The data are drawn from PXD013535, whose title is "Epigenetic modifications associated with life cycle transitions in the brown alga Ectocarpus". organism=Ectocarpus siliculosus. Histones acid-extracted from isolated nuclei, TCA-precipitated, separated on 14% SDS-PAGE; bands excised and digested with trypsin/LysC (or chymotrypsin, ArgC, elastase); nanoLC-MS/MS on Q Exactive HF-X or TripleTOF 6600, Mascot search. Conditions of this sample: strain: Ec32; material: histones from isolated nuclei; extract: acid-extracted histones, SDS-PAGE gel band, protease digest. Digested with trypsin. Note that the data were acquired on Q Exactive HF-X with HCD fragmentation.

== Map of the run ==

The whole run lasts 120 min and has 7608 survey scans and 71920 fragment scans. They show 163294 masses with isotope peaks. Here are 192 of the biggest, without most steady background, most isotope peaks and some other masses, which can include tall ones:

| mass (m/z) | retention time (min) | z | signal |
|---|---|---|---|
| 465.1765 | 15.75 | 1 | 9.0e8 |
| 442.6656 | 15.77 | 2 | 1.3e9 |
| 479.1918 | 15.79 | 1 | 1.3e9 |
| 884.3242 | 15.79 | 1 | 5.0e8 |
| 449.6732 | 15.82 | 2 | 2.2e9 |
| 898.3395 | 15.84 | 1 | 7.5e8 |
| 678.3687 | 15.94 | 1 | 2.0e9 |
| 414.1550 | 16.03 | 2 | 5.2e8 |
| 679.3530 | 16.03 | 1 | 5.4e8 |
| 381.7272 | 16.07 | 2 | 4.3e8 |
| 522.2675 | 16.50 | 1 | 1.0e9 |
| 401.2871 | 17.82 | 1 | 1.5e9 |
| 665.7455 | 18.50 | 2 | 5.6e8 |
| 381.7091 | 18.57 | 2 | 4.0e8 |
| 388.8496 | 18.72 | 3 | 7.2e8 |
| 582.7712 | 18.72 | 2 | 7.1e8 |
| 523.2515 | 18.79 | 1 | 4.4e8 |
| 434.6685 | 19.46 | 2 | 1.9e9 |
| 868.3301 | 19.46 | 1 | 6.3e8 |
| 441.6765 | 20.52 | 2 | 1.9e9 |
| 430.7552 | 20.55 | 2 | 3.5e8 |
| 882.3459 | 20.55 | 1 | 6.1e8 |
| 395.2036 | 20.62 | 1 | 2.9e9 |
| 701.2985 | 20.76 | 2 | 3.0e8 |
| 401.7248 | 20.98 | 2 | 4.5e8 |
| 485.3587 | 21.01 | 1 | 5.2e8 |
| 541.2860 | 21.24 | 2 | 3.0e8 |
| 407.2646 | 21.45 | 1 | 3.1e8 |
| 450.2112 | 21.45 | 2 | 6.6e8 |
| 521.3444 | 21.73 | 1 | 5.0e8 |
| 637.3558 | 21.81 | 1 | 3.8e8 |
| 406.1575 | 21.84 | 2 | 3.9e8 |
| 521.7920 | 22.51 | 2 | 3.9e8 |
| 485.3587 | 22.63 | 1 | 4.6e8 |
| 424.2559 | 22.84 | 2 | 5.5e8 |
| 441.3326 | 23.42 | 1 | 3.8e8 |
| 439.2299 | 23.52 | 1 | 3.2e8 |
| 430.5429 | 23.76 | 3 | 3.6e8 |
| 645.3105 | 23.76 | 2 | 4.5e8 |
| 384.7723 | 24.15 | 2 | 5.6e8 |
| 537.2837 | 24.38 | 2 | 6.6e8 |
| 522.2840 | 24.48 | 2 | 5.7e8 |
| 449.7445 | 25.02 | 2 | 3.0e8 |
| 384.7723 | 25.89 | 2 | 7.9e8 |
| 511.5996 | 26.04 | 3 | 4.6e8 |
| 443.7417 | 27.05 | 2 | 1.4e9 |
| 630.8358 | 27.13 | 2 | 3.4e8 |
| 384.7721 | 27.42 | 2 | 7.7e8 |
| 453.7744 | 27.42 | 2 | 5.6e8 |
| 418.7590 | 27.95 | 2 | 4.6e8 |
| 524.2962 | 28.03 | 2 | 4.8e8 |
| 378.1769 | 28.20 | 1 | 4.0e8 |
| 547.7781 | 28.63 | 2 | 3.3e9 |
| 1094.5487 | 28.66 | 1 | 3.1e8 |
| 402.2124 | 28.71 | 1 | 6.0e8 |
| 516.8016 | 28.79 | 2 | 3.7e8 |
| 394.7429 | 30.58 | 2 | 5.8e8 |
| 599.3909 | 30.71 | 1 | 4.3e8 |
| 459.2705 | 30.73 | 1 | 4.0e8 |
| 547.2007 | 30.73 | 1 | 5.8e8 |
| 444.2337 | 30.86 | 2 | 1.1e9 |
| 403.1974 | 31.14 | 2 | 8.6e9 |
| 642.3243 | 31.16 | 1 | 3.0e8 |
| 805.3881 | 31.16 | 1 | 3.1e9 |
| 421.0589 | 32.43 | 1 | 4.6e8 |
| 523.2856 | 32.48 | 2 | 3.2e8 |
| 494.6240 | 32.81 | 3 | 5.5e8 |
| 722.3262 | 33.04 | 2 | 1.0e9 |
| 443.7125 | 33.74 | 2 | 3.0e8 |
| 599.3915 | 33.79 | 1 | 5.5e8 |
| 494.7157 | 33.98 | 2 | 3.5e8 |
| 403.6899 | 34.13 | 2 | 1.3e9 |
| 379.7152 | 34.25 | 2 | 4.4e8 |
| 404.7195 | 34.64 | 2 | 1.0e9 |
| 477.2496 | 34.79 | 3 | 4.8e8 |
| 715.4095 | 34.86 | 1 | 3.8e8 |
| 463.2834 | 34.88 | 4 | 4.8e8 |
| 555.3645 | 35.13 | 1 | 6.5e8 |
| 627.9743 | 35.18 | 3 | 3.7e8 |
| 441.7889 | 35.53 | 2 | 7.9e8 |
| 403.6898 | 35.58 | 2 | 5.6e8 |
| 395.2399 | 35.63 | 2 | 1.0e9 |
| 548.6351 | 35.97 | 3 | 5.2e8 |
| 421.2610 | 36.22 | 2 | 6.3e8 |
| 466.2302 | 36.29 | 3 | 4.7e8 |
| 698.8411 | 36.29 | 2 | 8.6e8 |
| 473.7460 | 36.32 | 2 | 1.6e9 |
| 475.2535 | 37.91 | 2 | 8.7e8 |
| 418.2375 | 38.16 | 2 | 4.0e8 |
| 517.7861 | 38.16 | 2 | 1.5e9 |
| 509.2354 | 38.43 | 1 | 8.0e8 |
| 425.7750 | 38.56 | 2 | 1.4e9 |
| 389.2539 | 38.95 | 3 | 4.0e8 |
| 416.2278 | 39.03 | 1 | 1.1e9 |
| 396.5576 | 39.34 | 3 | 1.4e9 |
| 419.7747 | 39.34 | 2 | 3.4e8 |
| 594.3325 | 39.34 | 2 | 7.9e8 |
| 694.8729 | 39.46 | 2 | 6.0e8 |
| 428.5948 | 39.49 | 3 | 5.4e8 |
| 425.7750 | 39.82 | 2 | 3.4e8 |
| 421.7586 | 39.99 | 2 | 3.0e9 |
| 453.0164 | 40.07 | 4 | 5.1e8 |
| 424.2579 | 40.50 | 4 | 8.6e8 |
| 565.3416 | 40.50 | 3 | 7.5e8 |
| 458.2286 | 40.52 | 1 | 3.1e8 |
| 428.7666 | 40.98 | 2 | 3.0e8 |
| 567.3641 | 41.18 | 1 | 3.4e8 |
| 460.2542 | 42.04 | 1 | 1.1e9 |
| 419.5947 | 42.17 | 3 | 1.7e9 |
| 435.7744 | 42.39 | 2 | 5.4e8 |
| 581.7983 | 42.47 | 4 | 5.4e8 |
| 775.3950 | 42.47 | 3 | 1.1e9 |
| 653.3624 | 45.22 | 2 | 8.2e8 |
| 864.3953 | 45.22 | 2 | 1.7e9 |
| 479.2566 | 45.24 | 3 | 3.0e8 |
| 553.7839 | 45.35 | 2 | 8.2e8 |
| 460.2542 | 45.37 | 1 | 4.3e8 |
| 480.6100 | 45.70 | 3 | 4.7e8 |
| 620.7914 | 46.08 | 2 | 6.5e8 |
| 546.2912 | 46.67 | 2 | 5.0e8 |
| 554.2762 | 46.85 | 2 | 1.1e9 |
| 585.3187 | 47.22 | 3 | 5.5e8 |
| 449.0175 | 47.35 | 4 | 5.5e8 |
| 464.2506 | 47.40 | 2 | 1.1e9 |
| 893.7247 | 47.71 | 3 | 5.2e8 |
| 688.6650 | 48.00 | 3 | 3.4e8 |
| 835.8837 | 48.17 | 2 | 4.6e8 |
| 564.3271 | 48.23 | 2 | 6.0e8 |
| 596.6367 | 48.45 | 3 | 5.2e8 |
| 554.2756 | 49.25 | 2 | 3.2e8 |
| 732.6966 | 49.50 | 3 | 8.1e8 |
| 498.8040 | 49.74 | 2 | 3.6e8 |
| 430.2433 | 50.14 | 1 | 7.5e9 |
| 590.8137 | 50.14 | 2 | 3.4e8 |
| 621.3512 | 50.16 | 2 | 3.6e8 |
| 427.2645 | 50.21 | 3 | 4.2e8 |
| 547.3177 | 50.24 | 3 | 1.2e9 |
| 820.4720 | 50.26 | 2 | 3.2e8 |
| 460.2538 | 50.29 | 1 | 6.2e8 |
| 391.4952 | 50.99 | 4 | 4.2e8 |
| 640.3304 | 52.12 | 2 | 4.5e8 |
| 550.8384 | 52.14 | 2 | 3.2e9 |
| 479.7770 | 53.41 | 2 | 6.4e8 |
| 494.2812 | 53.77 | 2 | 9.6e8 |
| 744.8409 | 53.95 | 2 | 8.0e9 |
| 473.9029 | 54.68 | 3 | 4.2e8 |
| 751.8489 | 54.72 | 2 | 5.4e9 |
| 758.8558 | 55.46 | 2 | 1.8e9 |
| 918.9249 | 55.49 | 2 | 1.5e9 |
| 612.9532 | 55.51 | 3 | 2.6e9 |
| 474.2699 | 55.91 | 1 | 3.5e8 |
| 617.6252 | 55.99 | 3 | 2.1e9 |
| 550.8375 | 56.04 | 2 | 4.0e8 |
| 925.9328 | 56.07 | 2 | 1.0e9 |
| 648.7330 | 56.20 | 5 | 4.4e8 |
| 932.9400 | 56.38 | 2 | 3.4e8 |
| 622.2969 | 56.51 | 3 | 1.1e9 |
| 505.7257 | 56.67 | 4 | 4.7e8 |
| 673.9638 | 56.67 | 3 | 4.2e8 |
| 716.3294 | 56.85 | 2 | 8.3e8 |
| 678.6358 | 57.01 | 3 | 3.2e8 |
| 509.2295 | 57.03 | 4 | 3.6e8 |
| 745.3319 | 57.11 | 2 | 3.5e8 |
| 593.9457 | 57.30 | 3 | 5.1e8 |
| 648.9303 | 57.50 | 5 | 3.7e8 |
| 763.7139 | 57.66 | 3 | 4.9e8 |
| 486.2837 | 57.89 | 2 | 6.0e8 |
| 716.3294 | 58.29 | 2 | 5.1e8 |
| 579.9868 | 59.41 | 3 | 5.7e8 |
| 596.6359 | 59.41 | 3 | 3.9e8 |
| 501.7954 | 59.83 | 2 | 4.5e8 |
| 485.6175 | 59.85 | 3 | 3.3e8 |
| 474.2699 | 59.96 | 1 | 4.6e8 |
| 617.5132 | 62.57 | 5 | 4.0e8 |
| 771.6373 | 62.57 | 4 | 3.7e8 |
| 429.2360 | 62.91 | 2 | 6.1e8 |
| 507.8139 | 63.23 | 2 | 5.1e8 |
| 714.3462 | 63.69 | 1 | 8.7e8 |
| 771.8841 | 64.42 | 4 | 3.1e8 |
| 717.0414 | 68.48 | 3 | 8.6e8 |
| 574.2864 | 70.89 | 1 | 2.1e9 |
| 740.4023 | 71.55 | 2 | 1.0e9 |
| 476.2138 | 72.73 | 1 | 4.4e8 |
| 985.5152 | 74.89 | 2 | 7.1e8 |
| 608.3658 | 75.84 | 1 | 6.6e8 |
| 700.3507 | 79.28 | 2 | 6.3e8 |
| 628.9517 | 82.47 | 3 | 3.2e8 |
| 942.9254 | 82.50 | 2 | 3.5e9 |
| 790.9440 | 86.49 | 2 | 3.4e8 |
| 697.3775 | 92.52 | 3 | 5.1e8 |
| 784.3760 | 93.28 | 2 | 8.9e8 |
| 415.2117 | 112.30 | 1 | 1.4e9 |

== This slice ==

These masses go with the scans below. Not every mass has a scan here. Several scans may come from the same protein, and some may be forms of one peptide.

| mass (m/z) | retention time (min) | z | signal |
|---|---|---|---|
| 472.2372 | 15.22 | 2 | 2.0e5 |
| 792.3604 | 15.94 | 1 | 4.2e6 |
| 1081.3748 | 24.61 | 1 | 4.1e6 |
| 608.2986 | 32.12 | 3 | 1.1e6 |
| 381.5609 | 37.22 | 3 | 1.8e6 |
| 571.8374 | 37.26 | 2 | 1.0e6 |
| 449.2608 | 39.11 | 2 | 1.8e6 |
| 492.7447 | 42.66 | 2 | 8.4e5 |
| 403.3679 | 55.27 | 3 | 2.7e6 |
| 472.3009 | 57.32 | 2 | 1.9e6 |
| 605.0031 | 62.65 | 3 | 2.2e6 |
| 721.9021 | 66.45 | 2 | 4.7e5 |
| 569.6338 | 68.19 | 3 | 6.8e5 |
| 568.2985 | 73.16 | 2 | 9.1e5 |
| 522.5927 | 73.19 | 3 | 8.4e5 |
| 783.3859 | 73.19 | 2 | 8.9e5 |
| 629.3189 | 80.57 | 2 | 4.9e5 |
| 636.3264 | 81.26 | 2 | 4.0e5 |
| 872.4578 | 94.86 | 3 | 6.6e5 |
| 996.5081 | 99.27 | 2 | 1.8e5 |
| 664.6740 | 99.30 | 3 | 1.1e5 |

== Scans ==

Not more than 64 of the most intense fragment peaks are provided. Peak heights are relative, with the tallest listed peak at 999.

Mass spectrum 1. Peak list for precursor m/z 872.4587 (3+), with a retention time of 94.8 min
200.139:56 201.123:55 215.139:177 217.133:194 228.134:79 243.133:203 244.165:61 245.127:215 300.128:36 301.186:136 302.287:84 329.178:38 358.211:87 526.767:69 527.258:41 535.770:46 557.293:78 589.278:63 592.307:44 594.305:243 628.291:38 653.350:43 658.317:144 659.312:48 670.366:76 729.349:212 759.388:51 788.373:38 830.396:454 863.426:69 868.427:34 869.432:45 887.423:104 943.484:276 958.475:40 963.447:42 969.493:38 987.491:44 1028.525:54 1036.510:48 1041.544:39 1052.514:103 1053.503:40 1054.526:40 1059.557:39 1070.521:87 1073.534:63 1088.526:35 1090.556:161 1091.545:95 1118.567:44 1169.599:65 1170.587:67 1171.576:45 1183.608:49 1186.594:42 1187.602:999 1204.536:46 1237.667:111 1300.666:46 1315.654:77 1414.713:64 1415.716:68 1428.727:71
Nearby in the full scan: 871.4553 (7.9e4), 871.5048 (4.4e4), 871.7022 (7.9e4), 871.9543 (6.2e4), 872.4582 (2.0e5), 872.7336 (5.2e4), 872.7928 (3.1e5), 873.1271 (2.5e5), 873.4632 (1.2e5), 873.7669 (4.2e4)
Plausible peptides:
1. IELSNLSETTINLPFITANQDGPK - confident, 99%
Matched peaks:
200.14 → int NL-CO
201.12 → int LS
215.14 → a2
217.13 → int PF-CO
228.13 → int NL
243.13 → b2
244.17 → y2
245.13 → int PF
301.19 → y3
329.18 → int TIN
358.21 → int LPF
557.29 → b5
594.31 → y11^2
653.35 → b6-NH3
658.32 → y6
670.37 → b6
729.35 → y7
830.40 → y8
868.43 → b8-H2O
869.43 → b8-NH3
943.48 → y9
969.49 → b9-H2O
987.49 → b9
1070.52 → b10-H2O
1073.53 → y10-NH3
1088.53 → b10
1090.56 → y10
1169.60 → y11-H2O
1170.59 → y11-NH3
1183.61 → b11-H2O
1187.60 → y11
1300.67 → y12
1315.65 → b12
1414.71 → y13
1415.72 → y13 M+1

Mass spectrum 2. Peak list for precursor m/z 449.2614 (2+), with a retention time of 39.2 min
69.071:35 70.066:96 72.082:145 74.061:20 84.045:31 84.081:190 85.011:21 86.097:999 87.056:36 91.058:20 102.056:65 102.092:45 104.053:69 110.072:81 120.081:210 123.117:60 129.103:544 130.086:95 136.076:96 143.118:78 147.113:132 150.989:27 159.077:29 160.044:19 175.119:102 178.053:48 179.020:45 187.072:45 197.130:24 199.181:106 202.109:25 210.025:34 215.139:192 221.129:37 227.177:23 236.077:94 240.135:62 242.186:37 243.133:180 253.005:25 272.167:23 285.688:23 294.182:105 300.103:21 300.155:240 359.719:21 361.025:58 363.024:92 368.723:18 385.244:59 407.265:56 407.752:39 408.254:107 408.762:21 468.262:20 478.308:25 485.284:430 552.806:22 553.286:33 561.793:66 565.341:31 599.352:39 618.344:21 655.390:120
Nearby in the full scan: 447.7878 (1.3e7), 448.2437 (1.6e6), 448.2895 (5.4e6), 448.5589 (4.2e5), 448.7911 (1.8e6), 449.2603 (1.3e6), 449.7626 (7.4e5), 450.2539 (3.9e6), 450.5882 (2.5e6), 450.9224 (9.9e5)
Plausible peptides:
1. LEGIPAAAR - fairly confident, 85%
Matched peaks:
70.07 → imm(P)
84.05 → imm(E-H2O)
86.10 → imm(L/I)
102.06 → imm(E)
159.08 → int EG-CO
175.12 → y1
187.07 → int EG
215.14 → a2
240.14 → int PAA
243.13 → b2
300.16 → b3
468.26 → y5-NH3
485.28 → y5
655.39 → y7

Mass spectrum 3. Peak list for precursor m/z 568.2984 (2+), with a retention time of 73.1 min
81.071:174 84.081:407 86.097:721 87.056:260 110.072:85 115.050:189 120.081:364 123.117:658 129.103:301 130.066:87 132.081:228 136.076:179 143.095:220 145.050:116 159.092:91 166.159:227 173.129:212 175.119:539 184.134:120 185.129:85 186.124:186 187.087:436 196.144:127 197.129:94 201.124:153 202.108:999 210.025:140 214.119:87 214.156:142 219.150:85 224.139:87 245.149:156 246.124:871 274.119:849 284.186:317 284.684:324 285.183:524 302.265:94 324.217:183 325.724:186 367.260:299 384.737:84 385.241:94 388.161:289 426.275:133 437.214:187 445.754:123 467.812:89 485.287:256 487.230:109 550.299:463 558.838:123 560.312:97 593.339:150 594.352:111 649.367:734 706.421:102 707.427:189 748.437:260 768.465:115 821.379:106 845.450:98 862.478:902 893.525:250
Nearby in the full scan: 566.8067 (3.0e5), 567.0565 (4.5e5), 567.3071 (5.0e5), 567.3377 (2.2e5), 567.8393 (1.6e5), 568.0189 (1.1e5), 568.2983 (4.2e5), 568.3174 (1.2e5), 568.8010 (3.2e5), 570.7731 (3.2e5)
Plausible peptides:
1. SWNVVLFDR - confident, 99%
Matched peaks:
86.10 → imm(L/I)
87.06 → imm(N)
120.08 → imm(F)
159.09 → imm(W)
175.12 → y1
246.12 → a2
274.12 → b2
388.16 → b3
426.28 → int NVVL
437.21 → y3
487.23 → b4
550.30 → y4
649.37 → y5
748.44 → y6
845.45 → y7-NH3
862.48 → y7

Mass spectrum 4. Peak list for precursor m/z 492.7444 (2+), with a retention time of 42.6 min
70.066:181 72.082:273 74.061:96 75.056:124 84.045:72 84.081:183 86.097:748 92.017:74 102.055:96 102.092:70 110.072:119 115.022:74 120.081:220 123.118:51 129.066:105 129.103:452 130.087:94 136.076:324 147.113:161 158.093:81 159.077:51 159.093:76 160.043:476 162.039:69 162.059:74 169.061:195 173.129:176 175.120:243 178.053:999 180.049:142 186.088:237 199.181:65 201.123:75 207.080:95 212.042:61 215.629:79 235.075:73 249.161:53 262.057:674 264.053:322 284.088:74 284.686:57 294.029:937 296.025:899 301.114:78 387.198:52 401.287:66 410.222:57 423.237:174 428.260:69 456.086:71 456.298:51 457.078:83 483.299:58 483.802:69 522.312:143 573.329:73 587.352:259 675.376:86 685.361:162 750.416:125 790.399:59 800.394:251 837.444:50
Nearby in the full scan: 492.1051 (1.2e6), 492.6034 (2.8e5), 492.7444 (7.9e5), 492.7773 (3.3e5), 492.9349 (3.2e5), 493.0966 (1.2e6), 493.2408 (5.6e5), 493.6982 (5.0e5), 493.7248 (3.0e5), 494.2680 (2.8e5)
Plausible peptides:
1. M[Oxidation]SYGEILR - confident, 99%
Matched peaks:
84.05 → imm(E-H2O)
86.10 → imm(L/I)
102.06 → imm(E)
136.08 → imm(Y)
158.09 → y1-NH3
175.12 → y1
207.08 → a2
235.08 → b2
401.29 → y3
410.22 → y7-H2O^2
587.35 → y5
750.42 → y6
837.44 → y7

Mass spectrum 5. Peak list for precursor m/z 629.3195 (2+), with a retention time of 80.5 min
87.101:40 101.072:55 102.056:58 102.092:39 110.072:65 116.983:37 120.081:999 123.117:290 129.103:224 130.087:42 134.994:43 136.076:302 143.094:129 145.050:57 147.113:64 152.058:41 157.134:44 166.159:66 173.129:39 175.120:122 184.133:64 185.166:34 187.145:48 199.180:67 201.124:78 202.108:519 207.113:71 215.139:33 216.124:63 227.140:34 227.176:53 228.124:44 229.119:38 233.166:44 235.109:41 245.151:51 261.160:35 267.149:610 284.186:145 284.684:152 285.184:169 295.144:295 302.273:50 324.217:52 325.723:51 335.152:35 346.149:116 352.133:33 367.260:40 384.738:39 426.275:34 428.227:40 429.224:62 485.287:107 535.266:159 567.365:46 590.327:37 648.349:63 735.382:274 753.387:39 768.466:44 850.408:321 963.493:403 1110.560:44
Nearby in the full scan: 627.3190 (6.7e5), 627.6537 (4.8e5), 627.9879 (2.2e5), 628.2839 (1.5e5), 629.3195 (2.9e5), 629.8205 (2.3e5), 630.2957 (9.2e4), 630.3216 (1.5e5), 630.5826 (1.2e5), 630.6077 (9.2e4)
Plausible peptides:
1. FFLDSLSIC[Carbamidomethyl]R - confident, 99%
Matched peaks:
120.08 → imm(F)
173.13 → int SL-CO
175.12 → y1
201.12 → int SL
229.12 → int LD
233.17 → int FL-CO
261.16 → int FL
267.15 → a2
295.14 → b2
335.15 → y2
535.27 → y4
648.35 → y5
735.38 → y6
850.41 → y7
963.49 → y8
1110.56 → y9

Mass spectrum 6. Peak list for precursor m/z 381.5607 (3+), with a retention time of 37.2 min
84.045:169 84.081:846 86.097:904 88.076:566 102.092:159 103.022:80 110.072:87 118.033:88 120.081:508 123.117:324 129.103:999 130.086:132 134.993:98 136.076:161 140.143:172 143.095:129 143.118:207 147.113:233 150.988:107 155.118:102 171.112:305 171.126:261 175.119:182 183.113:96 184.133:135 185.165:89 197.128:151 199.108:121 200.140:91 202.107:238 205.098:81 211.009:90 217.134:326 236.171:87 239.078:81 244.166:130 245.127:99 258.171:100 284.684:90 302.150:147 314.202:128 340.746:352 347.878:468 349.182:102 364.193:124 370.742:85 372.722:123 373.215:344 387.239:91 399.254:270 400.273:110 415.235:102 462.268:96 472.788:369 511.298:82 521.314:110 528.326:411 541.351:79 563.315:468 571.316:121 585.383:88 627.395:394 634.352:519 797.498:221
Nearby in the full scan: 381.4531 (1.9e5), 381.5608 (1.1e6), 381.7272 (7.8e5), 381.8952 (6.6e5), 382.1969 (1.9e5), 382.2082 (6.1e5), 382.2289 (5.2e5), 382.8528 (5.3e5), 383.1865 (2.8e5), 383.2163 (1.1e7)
Plausible peptides:
1. TPFGIVQRPK - confident, 99%
Matched peaks:
84.05 → imm(Q-NH3)
84.08 → imm(K-NH3)
86.10 → imm(L/I)
120.08 → imm(F)
129.10 → y1-H2O
130.09 → y1-NH3
147.11 → y1
171.11 → a2
199.11 → b2
244.17 → y2
302.15 → int PFG
314.20 → y5^2
347.88 → y9^3
370.74 → y6^2
399.25 → y7^2
415.24 → int PFGI
472.79 → y8^2
511.30 → y4-NH3
521.31 → y9^2
528.33 → y4
627.40 → y5
797.50 → y7

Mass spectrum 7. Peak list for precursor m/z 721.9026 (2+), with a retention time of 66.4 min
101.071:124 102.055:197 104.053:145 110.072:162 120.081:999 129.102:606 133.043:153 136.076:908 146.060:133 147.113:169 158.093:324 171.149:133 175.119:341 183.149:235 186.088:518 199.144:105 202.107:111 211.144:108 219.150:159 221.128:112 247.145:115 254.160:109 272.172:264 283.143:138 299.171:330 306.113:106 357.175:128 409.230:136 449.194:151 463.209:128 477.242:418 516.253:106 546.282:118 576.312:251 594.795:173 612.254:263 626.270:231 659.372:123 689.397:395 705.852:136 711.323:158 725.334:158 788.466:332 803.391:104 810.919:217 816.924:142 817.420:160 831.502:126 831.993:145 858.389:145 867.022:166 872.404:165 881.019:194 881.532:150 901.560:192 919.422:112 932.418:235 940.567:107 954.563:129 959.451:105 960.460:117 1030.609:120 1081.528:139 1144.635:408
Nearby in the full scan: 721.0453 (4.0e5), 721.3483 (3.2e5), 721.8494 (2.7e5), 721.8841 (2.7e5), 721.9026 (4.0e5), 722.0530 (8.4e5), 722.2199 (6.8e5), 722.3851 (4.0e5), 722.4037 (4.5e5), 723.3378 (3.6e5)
Plausible peptides:
1. NAINELVLVGGSTR - confident, 99%
Matched peaks:
102.06 → imm(E)
158.09 → a2
175.12 → y1
186.09 → b2
299.17 → b3
357.18 → int INE
477.24 → y5
576.31 → y6
689.40 → y7
788.47 → y8
901.56 → y9
1144.64 → y11

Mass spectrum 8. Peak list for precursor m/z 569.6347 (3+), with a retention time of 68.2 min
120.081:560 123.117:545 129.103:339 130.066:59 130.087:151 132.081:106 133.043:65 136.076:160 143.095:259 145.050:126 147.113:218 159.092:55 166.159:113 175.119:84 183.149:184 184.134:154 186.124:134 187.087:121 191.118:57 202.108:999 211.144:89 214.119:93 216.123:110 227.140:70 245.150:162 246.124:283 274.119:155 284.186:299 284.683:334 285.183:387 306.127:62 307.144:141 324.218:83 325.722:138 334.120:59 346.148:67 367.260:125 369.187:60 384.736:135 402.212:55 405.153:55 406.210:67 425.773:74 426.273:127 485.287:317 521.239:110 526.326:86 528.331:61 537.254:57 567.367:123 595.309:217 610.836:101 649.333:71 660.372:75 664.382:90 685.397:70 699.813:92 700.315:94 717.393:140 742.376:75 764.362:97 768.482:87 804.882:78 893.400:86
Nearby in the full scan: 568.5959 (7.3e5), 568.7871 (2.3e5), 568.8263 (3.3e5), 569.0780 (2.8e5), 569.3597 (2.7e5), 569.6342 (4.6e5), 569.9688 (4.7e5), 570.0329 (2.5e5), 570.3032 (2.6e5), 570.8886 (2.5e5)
Plausible peptides:
1. SWNVVLFDRGSDALK - fairly confident, 90%
Matched peaks:
120.08 → imm(F)
129.10 → y1-H2O
130.09 → y1-NH3
147.11 → y1
159.09 → imm(W)
246.12 → a2
274.12 → b2
610.84 → y11^2
660.37 → y12^2
717.39 → y13^2

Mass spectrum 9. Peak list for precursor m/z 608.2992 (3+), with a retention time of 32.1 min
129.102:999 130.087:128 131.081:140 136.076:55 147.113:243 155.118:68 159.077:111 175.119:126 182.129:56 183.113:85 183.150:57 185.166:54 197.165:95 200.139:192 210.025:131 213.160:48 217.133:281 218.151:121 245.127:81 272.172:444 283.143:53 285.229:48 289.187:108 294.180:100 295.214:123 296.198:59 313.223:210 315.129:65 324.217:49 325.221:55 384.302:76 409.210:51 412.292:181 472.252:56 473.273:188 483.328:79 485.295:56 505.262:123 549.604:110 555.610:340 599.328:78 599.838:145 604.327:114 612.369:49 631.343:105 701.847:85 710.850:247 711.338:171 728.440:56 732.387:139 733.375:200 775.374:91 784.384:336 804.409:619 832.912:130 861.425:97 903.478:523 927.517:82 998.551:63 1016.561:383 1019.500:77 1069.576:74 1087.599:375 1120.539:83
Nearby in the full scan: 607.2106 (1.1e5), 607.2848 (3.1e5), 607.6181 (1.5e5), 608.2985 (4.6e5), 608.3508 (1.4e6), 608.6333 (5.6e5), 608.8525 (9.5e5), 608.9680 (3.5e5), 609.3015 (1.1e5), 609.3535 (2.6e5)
Plausible peptides:
1. GTPFGDKTGTETGTPTGAK - confident, 99%
Matched peaks:
129.10 → y1-H2O
130.09 → y1-NH3
131.08 → a2
147.11 → y1
159.08 → b2
200.14 → y2-H2O
218.15 → y2
473.27 → y5
555.61 → y17^3
631.34 → y7
701.85 → y15-H2O^2
710.85 → y15^2
732.39 → y8
775.37 → y16-H2O^2
784.38 → y16^2
832.91 → y17^2
1019.50 → y11
1120.54 → y12

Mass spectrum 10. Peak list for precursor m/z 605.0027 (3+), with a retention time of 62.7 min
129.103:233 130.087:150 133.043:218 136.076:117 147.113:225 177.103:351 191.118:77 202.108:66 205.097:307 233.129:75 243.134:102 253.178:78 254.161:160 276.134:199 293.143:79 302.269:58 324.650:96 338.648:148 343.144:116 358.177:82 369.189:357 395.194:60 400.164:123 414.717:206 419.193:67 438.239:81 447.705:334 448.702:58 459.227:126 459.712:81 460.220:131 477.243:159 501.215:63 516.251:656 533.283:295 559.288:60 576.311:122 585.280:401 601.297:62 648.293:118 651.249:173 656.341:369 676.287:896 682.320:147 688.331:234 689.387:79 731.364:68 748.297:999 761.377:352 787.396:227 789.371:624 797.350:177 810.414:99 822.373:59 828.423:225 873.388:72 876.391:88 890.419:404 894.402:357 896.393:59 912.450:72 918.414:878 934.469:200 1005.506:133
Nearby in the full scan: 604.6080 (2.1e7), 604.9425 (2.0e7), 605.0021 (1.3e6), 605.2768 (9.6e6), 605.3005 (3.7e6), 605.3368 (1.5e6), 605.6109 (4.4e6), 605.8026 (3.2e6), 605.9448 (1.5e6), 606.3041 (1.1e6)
Compared with scan 7, the neutral mass is about 370.20 Da heavier. Shared peaks include that scan's y5, y6 and y7.
Plausible peptides:
1. VDRNAINELVLVGGSTR - fairly confident, 90%
Matched peaks:
177.10 → b3-H2O^2
459.23 → y5-H2O
460.22 → y5-NH3
477.24 → y5
559.29 → y6-NH3
576.31 → y6
689.39 → y7
912.45 → b8
Probable co-eluting peptide: GFAFVSYYQK (2+), giving y1 147.11, b2 205.10, b3 276.13, y4 601.30, y5 688.33, y6 787.40, y7 934.47, y8 1005.51

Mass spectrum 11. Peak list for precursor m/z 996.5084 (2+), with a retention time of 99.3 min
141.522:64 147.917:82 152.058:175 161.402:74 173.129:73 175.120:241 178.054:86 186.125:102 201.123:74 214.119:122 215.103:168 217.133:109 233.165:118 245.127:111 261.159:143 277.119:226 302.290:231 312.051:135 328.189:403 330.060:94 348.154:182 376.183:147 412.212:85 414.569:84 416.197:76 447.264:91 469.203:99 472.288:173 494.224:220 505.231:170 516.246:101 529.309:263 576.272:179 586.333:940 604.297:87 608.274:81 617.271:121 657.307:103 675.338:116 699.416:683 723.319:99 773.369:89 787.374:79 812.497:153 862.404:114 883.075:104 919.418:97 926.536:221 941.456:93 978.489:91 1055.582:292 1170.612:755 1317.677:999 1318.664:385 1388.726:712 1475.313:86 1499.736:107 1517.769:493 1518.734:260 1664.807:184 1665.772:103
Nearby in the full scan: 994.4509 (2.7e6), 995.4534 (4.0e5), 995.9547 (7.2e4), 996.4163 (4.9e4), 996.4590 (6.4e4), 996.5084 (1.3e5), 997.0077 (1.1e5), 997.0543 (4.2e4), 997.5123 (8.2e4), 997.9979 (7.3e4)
Plausible peptides:
1. VDLFEAFDENIIGGPTVR - confident, 99%
Matched peaks:
173.13 → int TV-CO
175.12 → y1
201.12 → int TV
215.10 → b2
233.17 → int LF-CO
261.16 → int LF
277.12 → int FE
328.19 → b3
348.15 → int FEA
472.29 → y4
505.23 → int DLFE
529.31 → y5
586.33 → y6
604.30 → b5
675.34 → b6
699.42 → y7
812.50 → y8
919.42 → b8-H2O
926.54 → y9
1055.58 → y10
1170.61 → y11
1317.68 → y12
1388.73 → y13
1499.74 → y14-H2O
1517.77 → y14
1664.81 → y15

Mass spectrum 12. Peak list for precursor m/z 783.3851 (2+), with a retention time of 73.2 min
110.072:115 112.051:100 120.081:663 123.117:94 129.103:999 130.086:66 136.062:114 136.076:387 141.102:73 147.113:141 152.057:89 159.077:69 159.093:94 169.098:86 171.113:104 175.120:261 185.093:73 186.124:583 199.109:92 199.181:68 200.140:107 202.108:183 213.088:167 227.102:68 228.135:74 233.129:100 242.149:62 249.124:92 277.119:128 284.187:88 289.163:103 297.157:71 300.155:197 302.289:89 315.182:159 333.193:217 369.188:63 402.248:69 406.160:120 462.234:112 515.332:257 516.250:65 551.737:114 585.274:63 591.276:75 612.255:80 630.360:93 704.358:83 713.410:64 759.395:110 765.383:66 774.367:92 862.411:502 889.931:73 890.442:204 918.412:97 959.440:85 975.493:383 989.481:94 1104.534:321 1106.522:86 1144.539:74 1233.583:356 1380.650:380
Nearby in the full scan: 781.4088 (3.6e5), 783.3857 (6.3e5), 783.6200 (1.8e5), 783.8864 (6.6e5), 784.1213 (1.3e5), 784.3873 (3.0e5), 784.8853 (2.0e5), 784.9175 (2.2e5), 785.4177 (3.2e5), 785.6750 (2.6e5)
Plausible peptides:
1. GKFEELCEDLINR - confident, 99%
Matched peaks:
120.08 → imm(F)
169.10 → b2-NH3
175.12 → y1
186.12 → b2
200.14 → int IN-CO
228.14 → int IN
249.12 → int FE-CO
277.12 → int FE
289.16 → y2
315.18 → b3-H2O
333.19 → b3
402.25 → y3
406.16 → int FEE
462.23 → b4
515.33 → y4
591.28 → b5
630.36 → y5
704.36 → b6
759.40 → y6
862.41 → y7
918.41 → b8-H2O
975.49 → y8
1104.53 → y9
1233.58 → y10
1380.65 → y11

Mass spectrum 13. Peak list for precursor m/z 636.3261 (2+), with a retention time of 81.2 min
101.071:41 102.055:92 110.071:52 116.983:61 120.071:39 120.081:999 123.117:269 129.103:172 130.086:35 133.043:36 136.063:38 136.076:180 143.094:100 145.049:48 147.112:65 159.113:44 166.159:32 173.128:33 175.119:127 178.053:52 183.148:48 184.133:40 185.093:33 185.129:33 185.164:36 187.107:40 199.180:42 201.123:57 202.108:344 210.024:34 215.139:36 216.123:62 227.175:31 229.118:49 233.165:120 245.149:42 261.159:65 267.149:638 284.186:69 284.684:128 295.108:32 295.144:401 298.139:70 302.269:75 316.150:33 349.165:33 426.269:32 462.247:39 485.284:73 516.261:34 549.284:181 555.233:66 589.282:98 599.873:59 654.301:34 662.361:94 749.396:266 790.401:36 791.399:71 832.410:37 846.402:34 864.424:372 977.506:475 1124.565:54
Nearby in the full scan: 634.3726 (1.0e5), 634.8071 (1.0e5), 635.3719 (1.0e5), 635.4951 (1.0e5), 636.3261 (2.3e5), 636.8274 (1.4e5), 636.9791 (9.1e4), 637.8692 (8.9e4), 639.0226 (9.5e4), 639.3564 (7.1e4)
Relative to scan 5, this peptide measures about 14.01 Da heavier. The peaks in common include scan 5's b2. Moved by the same mass: that scan's y2 to 349.17, y4 to 549.28, y5 to 662.36, y6 to 749.40, y7 to 864.42.
Plausible peptides:
1. FFLDSLSIC[Carbamidomethyl]R[Methyl] - confident, 99%
Matched peaks:
120.08 → imm(F)
133.04 → imm(C(cam))
173.13 → int SL-CO
201.12 → int SL
229.12 → int LD
233.17 → int FL-CO
261.16 → int FL
267.15 → a2
295.14 → b2
298.14 → int LDS-H2O
316.15 → int LDS
349.17 → y2
462.25 → y3
549.28 → y4
662.36 → y5
749.40 → y6
846.40 → y7-H2O
864.42 → y7
977.51 → y8
1124.57 → y9

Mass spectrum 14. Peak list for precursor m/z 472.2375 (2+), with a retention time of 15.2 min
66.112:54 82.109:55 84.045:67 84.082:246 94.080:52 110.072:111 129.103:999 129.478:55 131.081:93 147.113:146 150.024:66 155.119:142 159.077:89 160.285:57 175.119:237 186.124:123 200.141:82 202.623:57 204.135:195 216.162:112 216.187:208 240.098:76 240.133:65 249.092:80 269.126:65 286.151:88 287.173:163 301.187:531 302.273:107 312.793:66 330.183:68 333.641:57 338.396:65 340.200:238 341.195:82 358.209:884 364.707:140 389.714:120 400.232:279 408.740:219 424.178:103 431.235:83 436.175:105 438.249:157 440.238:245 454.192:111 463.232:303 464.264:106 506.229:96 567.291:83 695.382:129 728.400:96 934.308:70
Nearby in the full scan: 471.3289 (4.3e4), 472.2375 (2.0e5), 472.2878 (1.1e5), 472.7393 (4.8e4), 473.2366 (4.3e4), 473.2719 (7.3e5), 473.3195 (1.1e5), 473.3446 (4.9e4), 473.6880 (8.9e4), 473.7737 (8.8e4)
Plausible peptides:
1. M[Oxidation]TKEPHGK - confident, 99%
Matched peaks:
84.05 → imm(E-H2O)
84.08 → imm(K-NH3)
110.07 → imm(H)
129.10 → y1-H2O
147.11 → y1
186.12 → y2-H2O
204.14 → y2
249.09 → b2
341.20 → y3
389.71 → y7-H2O^2
438.25 → y4
440.24 → prec-CH4SO^2
463.23 → prec-H2O^2
506.23 → b4
567.29 → y5
695.38 → y6

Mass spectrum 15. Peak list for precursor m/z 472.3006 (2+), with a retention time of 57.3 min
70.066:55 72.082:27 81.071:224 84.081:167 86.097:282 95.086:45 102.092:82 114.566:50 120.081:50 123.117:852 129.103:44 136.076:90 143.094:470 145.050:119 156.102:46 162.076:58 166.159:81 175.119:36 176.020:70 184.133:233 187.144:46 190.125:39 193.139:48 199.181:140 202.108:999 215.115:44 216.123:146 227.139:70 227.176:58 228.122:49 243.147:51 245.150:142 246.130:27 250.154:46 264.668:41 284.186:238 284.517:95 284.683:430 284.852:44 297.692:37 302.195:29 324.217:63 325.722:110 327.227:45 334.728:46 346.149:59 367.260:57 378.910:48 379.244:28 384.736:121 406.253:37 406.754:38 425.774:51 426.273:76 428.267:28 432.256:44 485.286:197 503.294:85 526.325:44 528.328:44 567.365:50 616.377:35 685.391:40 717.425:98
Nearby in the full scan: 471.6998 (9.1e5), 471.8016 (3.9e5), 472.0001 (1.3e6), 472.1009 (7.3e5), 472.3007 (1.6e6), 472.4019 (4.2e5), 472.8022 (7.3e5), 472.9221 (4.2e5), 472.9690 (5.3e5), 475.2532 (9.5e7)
Plausible peptides:
1. LLTLAGSLR - leaning, 75%
Matched peaks:
86.10 → imm(L/I)
175.12 → y1
199.18 → a2
227.18 → b2
243.15 → y5-H2O^2
406.75 → y8-H2O^2
432.26 → y4
485.29 → y5-H2O
503.29 → y5
616.38 → y6
717.43 → y7

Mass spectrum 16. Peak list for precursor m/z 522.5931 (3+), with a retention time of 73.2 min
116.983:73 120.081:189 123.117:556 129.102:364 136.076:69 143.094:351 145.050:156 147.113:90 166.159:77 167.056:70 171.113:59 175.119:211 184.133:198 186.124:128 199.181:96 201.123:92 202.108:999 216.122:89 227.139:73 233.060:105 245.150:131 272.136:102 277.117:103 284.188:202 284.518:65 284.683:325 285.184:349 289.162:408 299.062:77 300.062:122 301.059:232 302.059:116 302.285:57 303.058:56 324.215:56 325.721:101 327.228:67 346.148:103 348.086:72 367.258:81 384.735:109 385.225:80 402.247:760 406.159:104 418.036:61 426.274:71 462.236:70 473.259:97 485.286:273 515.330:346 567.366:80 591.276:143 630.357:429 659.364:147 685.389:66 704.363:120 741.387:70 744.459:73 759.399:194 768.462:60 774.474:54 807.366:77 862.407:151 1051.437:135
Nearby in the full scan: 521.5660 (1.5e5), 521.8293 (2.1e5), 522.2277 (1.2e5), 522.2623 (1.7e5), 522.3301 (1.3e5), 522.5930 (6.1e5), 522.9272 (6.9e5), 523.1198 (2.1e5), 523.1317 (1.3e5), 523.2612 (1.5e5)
Same neutral mass as scan 12, in a different charge state and at about the same time. Recurring here: that scan's b6, y1, y2, y3, y4, y5, y6 and y7.
Plausible peptides:
1. GKFEELCEDLINR - confident, 99%
Matched peaks:
120.08 → imm(F)
175.12 → y1
186.12 → b2
272.14 → y2-NH3
289.16 → y2
348.09 → int CED
402.25 → y3
406.16 → int FEE
462.24 → b4
515.33 → y4
591.28 → b5
630.36 → y5
704.36 → b6
741.39 → y6-H2O
759.40 → y6
807.37 → b7
862.41 → y7
1051.44 → b9

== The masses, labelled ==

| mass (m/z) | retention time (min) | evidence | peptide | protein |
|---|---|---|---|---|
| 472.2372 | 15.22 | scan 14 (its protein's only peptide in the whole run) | M[Oxidation]TKEPHGK | Uncharacterized protein (D7FXF1) (rests on one peptide) |
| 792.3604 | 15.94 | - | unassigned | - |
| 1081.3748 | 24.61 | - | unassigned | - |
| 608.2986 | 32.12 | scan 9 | GTPFGDKTGTETGTPTGAK | MPDH3 |
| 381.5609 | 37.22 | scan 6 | TPFGIVQRPK | MPDH3 |
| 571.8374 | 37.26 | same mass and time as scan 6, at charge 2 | TPFGIVQRPK | MPDH3 |
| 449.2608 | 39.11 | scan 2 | LEGIPAAAR | dnaK |
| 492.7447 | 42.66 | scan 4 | M[Oxidation]SYGEILR | Kynurenine 3-Monooxygenase (D7FRA5) |
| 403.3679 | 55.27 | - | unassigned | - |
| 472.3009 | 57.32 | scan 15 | LLTLAGSLR (uncertain) | Kynurenine 3-Monooxygenase (D7FRA5), if the peptide is right |
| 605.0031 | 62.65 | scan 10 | VDRNAINELVLVGGSTR | dnaK |
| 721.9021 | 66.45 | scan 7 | NAINELVLVGGSTR | dnaK |
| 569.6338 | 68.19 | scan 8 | SWNVVLFDRGSDALK | Kynurenine 3-Monooxygenase (D7FRA5) |
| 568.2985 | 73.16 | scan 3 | SWNVVLFDR | Kynurenine 3-Monooxygenase (D7FRA5) |
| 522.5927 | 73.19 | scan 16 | GKFEELCEDLINR | dnaK |
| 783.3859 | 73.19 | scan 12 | GKFEELCEDLINR | dnaK |
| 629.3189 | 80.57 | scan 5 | FFLDSLSIC[Carbamidomethyl]R | Kynurenine 3-Monooxygenase (D7FRA5) |
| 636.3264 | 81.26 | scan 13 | FFLDSLSIC[Carbamidomethyl]R[Methyl] | Kynurenine 3-Monooxygenase (D7FRA5) |
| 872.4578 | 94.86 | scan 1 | IELSNLSETTINLPFITANQDGPK | dnaK |
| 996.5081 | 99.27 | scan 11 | VDLFEAFDENIIGGPTVR | Kynurenine 3-Monooxygenase (D7FRA5) |
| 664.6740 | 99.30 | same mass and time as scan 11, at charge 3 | VDLFEAFDENIIGGPTVR | Kynurenine 3-Monooxygenase (D7FRA5) |

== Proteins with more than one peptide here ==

- Scans 1, 2, 7, 10, 12 and 16: 5 peptides of Chaperone protein DnaK (dnaK, D1J774). These scans cover residues 270-293, 302-314, 328-344 and 458-466 of its 631 residues.
- Scans 3, 4, 5, 8, 11 and 13: 5 peptides of Kynurenine 3-Monooxygenase (Esi_0212_0023, D7FRA5). These scans cover residues 39-71, 103-112 and 425-432 of its 464 residues. Scan 15 may belong here too.
- Scans 6 and 9: 2 peptides of Mannitol 1-phosphate dehydrogenase, partial (MPDH3, D7G793). These scans cover residues 50-68 and 99-108 of its 430 residues.